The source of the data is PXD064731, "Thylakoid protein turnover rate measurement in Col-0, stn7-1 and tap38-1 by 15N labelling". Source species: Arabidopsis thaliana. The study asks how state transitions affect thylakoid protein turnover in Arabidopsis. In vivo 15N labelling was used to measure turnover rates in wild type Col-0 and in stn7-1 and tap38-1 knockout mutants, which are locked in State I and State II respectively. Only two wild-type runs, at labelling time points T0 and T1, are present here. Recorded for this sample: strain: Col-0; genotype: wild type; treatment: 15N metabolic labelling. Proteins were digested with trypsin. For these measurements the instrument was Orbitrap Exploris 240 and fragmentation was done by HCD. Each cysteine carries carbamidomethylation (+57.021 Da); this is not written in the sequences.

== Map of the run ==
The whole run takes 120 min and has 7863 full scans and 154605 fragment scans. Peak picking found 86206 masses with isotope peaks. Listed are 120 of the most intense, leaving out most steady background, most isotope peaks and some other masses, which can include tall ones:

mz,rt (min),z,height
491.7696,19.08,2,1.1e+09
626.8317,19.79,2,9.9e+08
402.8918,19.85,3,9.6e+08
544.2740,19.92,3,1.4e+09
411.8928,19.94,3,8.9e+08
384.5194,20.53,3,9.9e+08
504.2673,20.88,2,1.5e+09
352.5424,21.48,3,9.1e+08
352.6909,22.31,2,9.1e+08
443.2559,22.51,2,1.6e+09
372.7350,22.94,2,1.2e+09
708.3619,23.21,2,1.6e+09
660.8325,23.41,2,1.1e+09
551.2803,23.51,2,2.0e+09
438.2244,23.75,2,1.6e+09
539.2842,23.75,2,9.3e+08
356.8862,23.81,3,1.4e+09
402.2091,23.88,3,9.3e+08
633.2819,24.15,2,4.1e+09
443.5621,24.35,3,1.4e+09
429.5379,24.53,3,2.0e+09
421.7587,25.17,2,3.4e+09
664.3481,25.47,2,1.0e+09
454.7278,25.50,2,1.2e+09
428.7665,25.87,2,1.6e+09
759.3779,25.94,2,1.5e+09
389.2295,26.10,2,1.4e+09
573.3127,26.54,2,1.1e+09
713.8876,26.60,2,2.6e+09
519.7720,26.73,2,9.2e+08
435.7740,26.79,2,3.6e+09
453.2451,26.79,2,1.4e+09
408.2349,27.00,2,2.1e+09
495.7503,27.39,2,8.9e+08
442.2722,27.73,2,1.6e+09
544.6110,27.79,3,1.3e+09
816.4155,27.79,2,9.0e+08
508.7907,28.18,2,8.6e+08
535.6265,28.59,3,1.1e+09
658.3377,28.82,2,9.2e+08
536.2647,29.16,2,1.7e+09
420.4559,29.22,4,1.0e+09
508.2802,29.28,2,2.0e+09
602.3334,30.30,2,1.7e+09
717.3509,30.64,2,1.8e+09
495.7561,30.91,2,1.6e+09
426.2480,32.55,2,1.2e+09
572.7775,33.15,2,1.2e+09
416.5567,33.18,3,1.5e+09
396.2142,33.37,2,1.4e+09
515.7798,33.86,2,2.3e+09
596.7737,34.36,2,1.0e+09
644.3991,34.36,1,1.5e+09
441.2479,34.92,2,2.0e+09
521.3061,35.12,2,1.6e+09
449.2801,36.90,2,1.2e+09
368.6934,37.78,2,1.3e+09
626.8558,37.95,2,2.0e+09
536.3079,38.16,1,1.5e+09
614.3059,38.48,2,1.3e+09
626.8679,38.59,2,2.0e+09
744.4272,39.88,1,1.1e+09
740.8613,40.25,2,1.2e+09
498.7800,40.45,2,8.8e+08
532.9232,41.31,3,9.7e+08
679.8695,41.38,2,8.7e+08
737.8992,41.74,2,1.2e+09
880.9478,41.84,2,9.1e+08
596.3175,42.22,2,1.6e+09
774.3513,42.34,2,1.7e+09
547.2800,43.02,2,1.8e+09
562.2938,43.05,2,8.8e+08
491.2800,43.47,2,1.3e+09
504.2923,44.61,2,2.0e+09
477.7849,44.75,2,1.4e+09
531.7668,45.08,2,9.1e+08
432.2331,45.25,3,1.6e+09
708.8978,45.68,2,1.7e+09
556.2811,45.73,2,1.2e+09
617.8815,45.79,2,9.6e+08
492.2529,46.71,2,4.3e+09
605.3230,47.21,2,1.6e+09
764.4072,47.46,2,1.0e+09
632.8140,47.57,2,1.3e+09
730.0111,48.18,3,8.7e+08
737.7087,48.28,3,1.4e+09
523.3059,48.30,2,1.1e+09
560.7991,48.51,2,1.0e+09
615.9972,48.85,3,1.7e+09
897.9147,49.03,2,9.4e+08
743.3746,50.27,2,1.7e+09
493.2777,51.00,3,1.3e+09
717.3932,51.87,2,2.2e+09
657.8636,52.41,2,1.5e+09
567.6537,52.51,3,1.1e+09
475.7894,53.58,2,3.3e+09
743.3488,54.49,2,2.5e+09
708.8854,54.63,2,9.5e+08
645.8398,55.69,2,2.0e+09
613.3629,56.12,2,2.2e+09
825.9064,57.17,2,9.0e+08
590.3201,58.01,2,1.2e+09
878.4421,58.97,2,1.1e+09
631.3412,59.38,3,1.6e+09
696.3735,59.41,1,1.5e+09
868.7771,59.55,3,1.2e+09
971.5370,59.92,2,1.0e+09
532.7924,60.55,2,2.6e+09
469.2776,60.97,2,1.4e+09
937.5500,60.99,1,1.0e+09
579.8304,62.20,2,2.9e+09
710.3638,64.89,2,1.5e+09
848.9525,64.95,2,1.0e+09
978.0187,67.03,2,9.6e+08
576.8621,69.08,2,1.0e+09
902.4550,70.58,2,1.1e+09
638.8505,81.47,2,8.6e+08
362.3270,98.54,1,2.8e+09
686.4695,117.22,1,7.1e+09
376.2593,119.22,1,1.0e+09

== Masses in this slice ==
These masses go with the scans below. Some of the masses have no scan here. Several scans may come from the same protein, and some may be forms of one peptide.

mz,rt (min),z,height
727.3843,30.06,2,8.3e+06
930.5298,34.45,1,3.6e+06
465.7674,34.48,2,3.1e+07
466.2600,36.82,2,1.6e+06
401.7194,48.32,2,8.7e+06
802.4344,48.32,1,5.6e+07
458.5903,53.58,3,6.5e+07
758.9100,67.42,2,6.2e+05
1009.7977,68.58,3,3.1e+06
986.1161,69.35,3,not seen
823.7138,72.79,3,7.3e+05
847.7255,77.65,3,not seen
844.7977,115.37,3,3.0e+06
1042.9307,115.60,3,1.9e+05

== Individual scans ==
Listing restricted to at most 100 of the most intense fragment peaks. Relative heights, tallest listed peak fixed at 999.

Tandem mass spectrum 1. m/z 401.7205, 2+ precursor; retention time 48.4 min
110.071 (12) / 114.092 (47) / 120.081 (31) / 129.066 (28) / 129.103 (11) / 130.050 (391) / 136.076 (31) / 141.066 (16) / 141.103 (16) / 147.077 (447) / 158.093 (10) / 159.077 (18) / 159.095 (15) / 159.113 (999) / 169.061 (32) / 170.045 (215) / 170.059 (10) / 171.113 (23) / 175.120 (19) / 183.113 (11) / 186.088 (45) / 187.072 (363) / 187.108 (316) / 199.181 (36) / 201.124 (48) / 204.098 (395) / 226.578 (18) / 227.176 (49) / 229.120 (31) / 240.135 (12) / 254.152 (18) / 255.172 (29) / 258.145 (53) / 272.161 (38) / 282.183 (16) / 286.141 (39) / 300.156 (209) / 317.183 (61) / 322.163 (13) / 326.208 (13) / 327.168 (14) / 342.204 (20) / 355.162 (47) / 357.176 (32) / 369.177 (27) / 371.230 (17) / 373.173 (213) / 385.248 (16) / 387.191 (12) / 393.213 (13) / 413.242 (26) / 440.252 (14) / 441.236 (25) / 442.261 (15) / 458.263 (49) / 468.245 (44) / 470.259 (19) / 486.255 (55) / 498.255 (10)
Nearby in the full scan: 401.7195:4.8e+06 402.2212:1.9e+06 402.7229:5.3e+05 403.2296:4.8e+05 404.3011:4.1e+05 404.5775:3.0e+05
Assignments: {"129.066": "y1-H2O", "130.050": "y1-NH3", "147.077": "y1", "159.113": "a2", "171.113": "internal VA", "186.088": "y2-H2O", "187.072": "y2-NH3", "187.108": "b2", "199.181": "internal IL-CO", "201.124": "internal DI-CO", "204.098": "y2", "227.176": "internal IL", "229.120": "internal DI", "240.135": "b3-H2O", "258.145": "b3", "286.141": "internal VAD", "300.156": "y3-NH3", "317.183": "y3", "342.204": "internal DIL", "355.162": "b4-H2O", "373.173": "b4", "413.242": "y4-NH3", "458.263": "a5", "468.245": "b5-H2O", "486.255": "b5"}
Peptide call: SVADILGQ
How sure: 0.99

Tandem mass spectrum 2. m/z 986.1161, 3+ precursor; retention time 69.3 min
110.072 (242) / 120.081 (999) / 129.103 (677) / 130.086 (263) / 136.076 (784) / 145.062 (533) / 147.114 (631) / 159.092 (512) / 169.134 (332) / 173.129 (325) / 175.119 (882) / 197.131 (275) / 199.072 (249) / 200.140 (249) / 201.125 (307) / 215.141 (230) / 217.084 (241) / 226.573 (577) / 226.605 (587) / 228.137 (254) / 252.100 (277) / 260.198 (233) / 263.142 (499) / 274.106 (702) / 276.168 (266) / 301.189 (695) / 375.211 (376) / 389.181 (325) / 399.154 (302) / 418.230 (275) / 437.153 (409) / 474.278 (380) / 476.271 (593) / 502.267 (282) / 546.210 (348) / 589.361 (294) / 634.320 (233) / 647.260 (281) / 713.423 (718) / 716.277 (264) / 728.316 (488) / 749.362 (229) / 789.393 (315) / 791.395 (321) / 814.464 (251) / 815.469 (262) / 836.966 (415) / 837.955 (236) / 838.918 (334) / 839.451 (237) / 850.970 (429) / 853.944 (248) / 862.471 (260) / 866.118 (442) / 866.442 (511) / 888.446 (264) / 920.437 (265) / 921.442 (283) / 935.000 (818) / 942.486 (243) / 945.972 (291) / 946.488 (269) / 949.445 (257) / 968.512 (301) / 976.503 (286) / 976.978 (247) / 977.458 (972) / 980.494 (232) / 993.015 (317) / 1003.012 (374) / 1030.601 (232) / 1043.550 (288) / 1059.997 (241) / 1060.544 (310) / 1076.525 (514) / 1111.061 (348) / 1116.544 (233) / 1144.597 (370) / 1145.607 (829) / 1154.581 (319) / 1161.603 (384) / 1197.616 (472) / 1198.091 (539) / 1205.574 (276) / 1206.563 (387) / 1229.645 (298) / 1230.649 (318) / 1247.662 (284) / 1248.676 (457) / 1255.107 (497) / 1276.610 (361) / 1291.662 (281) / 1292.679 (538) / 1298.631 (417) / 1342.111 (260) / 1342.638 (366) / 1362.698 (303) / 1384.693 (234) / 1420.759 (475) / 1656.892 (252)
Assignments: {"145.062": "b2", "159.092": "immonium W", "175.119": "y1", "274.106": "b3", "634.320": "y5", "749.362": "y6", "789.393": "y13^2", "838.918": "y14^2", "888.446": "y15^2", "945.972": "y16^2", "1255.107": "y22^2", "1276.610": "y10", "1298.631": "y23^2", "1342.111": "y24^2"}
Peptide call: SGESSDSSTDLDVVSTIQNVWDKSEDR
How sure: 0.90

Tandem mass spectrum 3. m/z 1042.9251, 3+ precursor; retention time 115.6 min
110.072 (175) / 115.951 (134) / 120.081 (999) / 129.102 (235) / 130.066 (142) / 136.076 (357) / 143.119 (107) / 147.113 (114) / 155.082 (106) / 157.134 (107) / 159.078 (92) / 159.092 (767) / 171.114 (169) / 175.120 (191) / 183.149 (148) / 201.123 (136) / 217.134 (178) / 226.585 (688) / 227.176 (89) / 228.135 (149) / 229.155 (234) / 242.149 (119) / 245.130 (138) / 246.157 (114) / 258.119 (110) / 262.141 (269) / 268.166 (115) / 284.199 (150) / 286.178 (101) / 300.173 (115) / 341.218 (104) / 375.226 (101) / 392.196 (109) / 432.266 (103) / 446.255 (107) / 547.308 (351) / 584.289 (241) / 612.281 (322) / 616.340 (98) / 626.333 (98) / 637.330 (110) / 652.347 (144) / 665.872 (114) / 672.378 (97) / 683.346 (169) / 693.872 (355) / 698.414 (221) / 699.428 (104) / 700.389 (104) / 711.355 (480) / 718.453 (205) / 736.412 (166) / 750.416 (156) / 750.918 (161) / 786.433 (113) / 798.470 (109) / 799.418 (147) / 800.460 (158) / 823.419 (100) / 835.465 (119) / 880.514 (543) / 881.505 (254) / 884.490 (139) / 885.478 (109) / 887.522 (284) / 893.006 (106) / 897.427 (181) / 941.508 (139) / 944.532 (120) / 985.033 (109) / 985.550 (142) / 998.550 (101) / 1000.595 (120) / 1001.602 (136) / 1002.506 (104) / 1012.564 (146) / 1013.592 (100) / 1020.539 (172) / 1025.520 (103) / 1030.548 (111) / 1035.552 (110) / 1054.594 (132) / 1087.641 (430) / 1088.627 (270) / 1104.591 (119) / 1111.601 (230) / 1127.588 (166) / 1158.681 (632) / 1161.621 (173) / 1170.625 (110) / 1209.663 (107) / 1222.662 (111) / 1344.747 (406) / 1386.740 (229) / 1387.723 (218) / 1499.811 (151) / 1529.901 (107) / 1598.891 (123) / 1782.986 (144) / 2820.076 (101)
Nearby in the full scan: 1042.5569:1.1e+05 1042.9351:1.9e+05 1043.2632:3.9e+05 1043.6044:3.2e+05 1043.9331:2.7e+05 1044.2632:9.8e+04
Assignments: {"120.081": "immonium F", "129.102": "y1-H2O", "147.113": "y1", "159.092": "immonium W", "228.135": "internal GLG", "242.149": "internal AGI", "262.141": "y2", "268.166": "internal ITA-H2O", "284.199": "internal LGL", "286.178": "internal ITA", "341.218": "internal LNL", "375.226": "y3", "446.255": "y4", "547.308": "y5", "693.872": "b14^2", "750.416": "b15^2", "750.918": "b15^2 M+1", "835.465": "b17^2", "884.490": "b8", "887.522": "y8", "941.508": "b9", "985.033": "b19^2", "1000.595": "y9", "1001.602": "y9 M+1", "1054.594": "b10", "1087.641": "y10", "1111.601": "b11", "1158.681": "y11", "1344.747": "y12", "1386.740": "b14", "1499.811": "b15", "1598.891": "b16", "1782.986": "b18"}
Peptide call: SEDRLGLIGLGFAGIVALWASLNLITAIDK
How sure: 0.99

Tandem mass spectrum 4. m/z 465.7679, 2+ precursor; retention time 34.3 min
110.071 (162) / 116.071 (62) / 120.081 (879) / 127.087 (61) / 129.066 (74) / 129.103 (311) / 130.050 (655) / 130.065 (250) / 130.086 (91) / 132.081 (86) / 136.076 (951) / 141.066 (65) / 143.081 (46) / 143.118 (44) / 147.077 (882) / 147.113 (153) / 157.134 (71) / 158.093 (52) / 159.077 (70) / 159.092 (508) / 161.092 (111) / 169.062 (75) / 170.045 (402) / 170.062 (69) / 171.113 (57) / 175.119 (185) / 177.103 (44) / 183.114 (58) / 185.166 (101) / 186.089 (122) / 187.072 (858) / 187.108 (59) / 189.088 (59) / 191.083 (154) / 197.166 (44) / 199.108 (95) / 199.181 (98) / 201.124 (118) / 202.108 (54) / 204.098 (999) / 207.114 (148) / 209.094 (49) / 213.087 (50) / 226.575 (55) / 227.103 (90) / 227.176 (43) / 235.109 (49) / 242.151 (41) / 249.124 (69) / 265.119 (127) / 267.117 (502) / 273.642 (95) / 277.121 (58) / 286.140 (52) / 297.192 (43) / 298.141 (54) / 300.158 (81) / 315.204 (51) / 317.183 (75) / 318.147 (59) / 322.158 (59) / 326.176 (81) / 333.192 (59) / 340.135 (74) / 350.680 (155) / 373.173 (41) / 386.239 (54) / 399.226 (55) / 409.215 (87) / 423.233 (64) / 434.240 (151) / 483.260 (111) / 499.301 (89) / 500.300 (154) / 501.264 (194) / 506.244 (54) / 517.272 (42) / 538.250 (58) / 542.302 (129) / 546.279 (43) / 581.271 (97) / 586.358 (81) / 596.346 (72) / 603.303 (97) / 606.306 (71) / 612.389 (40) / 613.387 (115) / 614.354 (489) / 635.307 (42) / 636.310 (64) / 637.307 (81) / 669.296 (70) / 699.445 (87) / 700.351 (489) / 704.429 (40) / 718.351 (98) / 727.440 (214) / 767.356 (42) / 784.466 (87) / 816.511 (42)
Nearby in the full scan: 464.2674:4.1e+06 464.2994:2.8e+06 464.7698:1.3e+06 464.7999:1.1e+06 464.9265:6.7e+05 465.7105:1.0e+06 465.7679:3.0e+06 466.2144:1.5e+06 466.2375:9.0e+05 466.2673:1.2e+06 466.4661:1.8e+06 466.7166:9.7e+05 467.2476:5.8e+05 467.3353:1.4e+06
Compared with scan 1, the neutral mass is about 128.09 Da heavier. Shared peaks include scan 1's y1, y2 and y3. Moved by the same mass: scan 1's b2 to 315.204 (b3 here), b3 to 386.239 (b4 here), b4 to 501.264 (b5 here), b5 to 614.354 (b6 here).
Assignments: {"129.066": "y1-H2O", "130.050": "y1-NH3", "147.077": "y1", "186.089": "y2-H2O", "187.072": "y2-NH3", "199.108": "b2-NH3", "204.098": "y2", "286.140": "internal VAD", "297.192": "b3-H2O", "300.158": "y3-NH3", "315.204": "b3", "317.183": "y3", "373.173": "internal SVAD", "386.239": "b4", "399.226": "internal VADI", "483.260": "b5-H2O", "501.264": "b5", "586.358": "a6", "596.346": "b6-H2O", "614.354": "b6", "699.445": "a7", "727.440": "b7", "784.466": "b8"}
Peptide call: KSVADILGQ
How sure: 0.99

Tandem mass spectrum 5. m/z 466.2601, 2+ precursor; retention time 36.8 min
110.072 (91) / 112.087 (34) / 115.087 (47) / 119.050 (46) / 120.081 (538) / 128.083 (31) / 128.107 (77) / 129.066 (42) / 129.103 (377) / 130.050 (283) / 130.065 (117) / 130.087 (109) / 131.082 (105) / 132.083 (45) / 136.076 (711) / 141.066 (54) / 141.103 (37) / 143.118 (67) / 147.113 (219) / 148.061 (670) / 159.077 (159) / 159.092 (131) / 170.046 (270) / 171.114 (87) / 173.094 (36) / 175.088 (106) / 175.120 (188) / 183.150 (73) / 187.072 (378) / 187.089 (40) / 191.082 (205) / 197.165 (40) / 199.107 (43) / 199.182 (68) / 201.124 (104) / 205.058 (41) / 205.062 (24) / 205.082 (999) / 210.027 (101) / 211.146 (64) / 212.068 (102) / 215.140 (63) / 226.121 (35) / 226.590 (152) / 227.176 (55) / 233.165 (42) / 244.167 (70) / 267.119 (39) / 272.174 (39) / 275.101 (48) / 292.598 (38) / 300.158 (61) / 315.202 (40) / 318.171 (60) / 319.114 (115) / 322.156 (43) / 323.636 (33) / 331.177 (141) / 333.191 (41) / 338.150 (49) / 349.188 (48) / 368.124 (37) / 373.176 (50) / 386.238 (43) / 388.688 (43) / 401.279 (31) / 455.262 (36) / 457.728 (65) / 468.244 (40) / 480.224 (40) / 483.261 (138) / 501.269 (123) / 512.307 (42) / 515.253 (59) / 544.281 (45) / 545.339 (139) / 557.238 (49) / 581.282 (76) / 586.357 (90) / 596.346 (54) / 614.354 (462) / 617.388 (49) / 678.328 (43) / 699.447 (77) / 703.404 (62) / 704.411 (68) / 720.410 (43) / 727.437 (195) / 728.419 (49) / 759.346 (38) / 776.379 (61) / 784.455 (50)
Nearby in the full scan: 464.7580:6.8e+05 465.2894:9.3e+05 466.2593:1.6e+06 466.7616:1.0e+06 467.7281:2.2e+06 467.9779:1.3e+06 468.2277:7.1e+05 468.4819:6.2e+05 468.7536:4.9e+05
Against scan 4, this peptide measures about 0.98 Da heavier. Recurring here: scan 4's b3, b4, b5, b6, b7 and b8. Shifted by that mass: that scan's y1 to 148.061, y2 to 205.082, y3 to 318.171.
Assignments: {"130.050": "y1-H2O", "148.061": "y1", "187.072": "y2-H2O", "199.107": "b2-NH3", "205.082": "y2", "300.158": "y3-H2O", "315.202": "b3", "318.171": "y3", "373.176": "internal SVAD", "386.238": "b4", "483.261": "b5-H2O", "501.269": "b5", "586.357": "a6", "596.346": "b6-H2O", "614.354": "b6", "699.447": "a7", "727.437": "b7", "784.455": "b8"}
Peptide call: KSVADILGQ(deam)
How sure: 0.99

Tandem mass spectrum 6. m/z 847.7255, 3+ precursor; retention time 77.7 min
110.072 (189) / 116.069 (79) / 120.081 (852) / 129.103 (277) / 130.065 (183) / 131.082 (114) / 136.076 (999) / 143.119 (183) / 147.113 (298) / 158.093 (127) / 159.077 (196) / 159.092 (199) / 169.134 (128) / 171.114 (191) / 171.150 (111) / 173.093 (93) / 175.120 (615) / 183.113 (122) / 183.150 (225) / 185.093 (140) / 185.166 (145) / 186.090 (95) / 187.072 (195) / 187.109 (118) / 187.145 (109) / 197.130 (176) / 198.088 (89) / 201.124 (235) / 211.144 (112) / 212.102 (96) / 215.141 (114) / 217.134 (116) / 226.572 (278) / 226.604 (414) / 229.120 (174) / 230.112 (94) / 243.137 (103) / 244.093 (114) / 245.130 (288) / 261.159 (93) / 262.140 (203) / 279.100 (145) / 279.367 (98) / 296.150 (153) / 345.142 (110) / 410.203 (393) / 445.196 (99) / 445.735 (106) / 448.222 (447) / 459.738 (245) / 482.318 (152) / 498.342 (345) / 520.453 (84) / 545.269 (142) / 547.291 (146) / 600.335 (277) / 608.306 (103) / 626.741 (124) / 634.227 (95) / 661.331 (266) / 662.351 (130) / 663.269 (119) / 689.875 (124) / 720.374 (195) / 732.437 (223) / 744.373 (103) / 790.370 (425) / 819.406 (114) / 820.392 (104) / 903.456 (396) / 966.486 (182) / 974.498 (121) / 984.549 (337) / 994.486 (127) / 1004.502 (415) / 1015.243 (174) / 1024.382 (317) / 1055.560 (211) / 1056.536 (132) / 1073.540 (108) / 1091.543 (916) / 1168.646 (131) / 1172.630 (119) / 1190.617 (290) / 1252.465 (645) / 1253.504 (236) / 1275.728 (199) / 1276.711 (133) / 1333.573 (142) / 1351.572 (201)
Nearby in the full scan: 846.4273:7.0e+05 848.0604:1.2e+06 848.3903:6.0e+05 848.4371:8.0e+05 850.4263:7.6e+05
Assignments: {"129.103": "y1-H2O", "131.082": "a2", "147.113": "y1", "159.077": "b2", "159.092": "immonium W", "198.088": "b3-H2O", "262.140": "y2", "345.142": "b4", "445.196": "internal TDLD", "448.222": "y3", "547.291": "y4", "634.227": "b7", "661.331": "y5", "790.370": "y6", "903.456": "y7", "1004.502": "y8", "1024.382": "b11", "1073.540": "y9-H2O", "1091.543": "y9", "1190.617": "y10", "1252.465": "b13", "1351.572": "b14"}
Peptide call: ASGESSDSSTDLDVVSTIQ(deam)NVWDK
How sure: 0.95

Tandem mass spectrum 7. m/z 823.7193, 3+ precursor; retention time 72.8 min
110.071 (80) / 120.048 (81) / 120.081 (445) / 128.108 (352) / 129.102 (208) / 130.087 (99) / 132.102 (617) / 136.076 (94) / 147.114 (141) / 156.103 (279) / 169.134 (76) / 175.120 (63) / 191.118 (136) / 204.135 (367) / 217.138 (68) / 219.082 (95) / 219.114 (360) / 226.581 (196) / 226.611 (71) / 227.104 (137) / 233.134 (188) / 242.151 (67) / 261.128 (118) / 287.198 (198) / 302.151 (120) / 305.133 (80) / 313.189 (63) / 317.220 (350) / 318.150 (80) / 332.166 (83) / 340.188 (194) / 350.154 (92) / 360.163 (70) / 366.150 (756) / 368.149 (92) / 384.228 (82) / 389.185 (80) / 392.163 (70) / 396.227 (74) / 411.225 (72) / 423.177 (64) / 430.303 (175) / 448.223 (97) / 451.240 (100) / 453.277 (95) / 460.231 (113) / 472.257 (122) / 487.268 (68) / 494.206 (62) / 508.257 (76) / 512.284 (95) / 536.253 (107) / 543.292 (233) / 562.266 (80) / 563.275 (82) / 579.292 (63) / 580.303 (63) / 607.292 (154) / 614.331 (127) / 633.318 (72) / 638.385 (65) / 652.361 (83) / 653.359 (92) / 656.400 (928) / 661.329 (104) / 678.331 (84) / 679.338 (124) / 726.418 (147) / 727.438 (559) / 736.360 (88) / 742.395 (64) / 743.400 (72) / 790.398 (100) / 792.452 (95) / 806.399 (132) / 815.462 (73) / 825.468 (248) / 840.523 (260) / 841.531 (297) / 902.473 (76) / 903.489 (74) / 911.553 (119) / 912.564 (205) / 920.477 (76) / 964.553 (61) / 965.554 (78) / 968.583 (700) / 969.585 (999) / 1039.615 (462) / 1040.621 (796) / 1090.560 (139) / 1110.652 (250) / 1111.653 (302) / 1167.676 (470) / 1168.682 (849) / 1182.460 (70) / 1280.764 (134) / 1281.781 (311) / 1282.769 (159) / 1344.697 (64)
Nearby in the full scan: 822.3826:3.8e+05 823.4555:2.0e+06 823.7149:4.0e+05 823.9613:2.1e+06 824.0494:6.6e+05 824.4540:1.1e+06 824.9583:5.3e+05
Compared with scan 6, this peptide measures about 72.02 Da lighter. The peaks in common include scan 6's y1, y3 and y5.
Assignments: {"129.102": "y1-H2O", "130.087": "y1-NH3", "147.114": "y1", "448.223": "y3", "661.329": "y5", "902.473": "y7", "1090.560": "y9"}
Peptide call: SGESSDSSTDLDVVSTIQNVWDK
How sure: 0.50
Close rivals: anything else (0.50)

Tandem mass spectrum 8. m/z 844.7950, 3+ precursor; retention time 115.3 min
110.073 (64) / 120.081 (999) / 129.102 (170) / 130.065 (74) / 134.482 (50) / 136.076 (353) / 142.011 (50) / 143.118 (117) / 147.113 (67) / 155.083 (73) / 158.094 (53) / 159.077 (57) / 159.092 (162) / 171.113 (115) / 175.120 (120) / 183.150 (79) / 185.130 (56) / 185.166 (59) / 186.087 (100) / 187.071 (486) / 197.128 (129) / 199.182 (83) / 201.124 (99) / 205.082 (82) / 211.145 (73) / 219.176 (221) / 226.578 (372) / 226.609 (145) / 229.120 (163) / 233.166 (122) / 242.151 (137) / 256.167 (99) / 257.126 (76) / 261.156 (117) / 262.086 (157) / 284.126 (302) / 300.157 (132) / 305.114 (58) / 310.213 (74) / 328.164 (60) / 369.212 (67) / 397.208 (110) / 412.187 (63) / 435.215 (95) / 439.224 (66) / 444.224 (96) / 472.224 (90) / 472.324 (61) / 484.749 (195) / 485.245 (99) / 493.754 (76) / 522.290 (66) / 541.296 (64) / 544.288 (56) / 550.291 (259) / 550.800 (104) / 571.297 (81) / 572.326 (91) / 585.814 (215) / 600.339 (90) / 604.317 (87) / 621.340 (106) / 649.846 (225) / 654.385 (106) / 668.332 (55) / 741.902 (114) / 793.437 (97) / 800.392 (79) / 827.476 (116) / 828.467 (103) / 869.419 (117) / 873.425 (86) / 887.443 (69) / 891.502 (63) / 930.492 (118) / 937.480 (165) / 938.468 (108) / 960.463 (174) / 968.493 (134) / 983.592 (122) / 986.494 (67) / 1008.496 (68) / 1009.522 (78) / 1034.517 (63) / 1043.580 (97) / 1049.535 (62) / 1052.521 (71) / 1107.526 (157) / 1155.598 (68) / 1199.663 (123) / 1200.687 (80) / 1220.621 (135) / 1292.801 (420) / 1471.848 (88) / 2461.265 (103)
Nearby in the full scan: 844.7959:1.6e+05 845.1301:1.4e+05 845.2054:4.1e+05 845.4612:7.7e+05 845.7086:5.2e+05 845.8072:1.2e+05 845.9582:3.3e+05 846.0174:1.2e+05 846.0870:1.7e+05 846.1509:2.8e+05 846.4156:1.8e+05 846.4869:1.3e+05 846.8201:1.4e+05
Assignments: {"120.081": "immonium F", "136.076": "immonium Y", "158.094": "y1-NH3", "159.092": "immonium W", "175.120": "y1", "183.150": "a2", "211.145": "b2", "310.213": "b3", "412.187": "internal FTY", "439.224": "y3", "472.224": "y7-NH3^2", "541.296": "internal PVISSG", "654.385": "b7", "793.437": "y13-NH3^2", "873.425": "y6", "930.492": "b9", "960.463": "y7", "968.493": "y16^2", "1043.580": "b10", "1107.526": "y8", "1199.663": "b12", "1220.621": "y9"}
Peptide call: LPVISSGFELVGILFSTWFTYR
How sure: 0.99

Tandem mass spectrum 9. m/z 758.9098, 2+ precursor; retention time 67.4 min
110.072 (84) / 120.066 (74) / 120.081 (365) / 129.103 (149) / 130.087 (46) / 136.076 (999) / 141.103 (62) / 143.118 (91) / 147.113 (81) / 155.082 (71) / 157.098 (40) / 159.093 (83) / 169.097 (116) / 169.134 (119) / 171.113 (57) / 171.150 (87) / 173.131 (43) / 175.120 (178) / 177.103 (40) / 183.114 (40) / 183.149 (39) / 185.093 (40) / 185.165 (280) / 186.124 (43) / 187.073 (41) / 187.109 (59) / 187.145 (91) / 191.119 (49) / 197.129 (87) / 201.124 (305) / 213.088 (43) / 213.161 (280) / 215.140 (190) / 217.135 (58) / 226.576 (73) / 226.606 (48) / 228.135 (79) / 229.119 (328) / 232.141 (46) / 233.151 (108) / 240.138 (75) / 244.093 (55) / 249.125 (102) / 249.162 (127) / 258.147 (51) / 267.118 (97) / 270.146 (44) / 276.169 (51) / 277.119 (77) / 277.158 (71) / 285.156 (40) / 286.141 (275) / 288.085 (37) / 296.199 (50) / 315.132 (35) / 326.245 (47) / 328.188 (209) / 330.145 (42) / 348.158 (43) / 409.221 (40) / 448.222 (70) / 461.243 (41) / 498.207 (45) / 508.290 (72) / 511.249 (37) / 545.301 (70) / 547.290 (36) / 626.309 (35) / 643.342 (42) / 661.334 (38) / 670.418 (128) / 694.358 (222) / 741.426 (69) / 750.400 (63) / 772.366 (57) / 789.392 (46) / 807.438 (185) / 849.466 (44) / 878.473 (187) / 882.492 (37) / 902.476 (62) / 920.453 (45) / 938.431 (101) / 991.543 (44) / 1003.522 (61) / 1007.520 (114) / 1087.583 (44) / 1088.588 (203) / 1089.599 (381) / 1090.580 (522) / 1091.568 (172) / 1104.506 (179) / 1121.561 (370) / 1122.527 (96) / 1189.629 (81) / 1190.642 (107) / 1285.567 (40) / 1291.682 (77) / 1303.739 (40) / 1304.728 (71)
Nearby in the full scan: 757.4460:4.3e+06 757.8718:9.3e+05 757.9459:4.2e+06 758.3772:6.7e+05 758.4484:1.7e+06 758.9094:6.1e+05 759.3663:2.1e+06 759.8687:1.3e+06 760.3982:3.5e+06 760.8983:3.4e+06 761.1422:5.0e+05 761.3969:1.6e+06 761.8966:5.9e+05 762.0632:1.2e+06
Compared with scan 6, this peptide measures about 1024.35 Da lighter. The peaks in common include scan 6's y1, y3, y4 and y5.
Assignments: {"129.103": "y1-H2O", "130.087": "y1-NH3", "147.113": "y1", "159.093": "immonium W", "201.124": "a2", "229.119": "b2", "328.188": "b3", "448.222": "y3", "547.290": "y4", "661.334": "y5", "750.400": "precursor-NH3^2", "772.366": "y6-NH3", "789.392": "y6", "902.476": "y7", "1003.522": "y8", "1189.629": "y10", "1190.642": "y10 M+1"}
Peptide call: LDVVSTIQNVWDK
How sure: 0.90

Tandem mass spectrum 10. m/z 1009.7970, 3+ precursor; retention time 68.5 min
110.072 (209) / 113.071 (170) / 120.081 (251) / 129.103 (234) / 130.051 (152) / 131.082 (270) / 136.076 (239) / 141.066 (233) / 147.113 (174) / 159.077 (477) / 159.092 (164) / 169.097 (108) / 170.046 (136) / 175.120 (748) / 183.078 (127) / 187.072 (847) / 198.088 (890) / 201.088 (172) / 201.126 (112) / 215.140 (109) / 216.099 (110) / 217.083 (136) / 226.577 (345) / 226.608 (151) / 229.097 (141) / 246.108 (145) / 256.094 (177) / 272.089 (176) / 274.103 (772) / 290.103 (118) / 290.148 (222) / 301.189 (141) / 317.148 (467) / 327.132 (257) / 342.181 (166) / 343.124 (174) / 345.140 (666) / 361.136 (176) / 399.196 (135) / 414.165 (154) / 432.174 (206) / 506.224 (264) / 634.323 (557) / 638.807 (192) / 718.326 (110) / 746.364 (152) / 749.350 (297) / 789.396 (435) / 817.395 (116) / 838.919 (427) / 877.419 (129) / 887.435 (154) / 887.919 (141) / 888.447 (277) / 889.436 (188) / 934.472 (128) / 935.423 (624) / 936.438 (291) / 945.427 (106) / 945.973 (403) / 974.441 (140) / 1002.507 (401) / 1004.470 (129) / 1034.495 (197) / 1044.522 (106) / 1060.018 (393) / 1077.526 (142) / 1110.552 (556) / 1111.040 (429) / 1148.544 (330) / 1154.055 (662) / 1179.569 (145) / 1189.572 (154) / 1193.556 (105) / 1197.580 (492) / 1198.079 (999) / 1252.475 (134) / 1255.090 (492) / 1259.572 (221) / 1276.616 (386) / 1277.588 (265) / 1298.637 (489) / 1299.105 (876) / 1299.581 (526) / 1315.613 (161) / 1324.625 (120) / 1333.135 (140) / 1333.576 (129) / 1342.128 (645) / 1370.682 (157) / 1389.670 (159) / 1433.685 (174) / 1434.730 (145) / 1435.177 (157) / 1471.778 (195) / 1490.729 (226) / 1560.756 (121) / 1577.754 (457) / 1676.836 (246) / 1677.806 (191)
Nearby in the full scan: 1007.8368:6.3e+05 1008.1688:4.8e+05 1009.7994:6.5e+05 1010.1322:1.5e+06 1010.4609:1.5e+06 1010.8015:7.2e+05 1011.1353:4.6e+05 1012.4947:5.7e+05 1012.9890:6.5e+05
Relative to scan 2, the neutral mass is about 71.04 Da heavier. The peaks in common include scan 2's y6, y10, y13^2, y14^2, y15^2, y16^2, y22^2 and y24^2. Shifted by that mass: scan 2's b2 to 216.099 (b3 here), b3 to 345.140 (b4 here).
Assignments: {"131.082": "a2", "141.066": "b2-H2O", "159.077": "b2", "159.092": "immonium W", "175.120": "y1", "187.072": "internal GE", "198.088": "b3-H2O", "215.140": "internal TI", "216.099": "b3", "217.083": "internal ES", "256.094": "internal SGE-H2O", "274.103": "internal SGE", "290.148": "y2", "317.148": "a4", "327.132": "b4-H2O", "342.181": "internal QNV", "345.140": "b4", "361.136": "internal SGES", "414.165": "b5-H2O", "432.174": "b5", "506.224": "y4", "634.323": "y5", "638.807": "y10^2", "749.350": "y6", "789.396": "y13^2", "838.919": "y14^2", "888.447": "y15^2", "935.423": "y7", "945.973": "y16^2", "1002.507": "y17^2", "1034.495": "y8", "1060.018": "y18^2", "1110.552": "y19^2", "1148.544": "y9", "1154.055": "y20^2", "1197.580": "y21^2", "1198.079": "y21^2 M+1", "1252.475": "b13", "1255.090": "y22^2", "1259.572": "y10-NH3", "1276.616": "y10", "1333.135": "y24-H2O^2", "1342.128": "y24^2", "1389.670": "y11", "1435.177": "y26^2", "1490.729": "y12", "1560.756": "y13-NH3", "1577.754": "y13", "1676.836": "y14"}
Peptide call: ASGESSDSSTDLDVVSTIQNVWDKSEDR
How sure: 0.99

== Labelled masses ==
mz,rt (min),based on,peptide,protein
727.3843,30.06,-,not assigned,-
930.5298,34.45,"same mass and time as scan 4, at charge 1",KSVADILGQ,CURT1C
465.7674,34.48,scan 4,KSVADILGQ,CURT1C
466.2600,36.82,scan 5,KSVADILGQ(deam),CURT1C
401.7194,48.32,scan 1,SVADILGQ,CURT1C
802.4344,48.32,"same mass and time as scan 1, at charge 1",SVADILGQ,CURT1C
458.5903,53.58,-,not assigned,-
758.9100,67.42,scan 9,LDVVSTIQNVWDK,CURT1C
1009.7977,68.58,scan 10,ASGESSDSSTDLDVVSTIQNVWDKSEDR,CURT1C
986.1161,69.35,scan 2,SGESSDSSTDLDVVSTIQNVWDKSEDR,CURT1C
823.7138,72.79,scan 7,SGESSDSSTDLDVVSTIQNVWDK (uncertain),"CURT1C, if the peptide is right"
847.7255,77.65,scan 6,ASGESSDSSTDLDVVSTIQ(deam)NVWDK,CURT1C
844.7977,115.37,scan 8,LPVISSGFELVGILFSTWFTYR,CURT1C
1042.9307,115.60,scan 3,SEDRLGLIGLGFAGIVALWASLNLITAIDK,CURT1C

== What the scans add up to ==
- Scans 1, 2, 3, 4, 5, 6, 8, 9 and 10: 8 peptides of Protein CURVATURE THYLAKOID 1C, chloroplastic (CURT1C, Q9M812). These scans cover residues 56-131 and 148-156 of its 156 residues. Scan 7 may belong here too.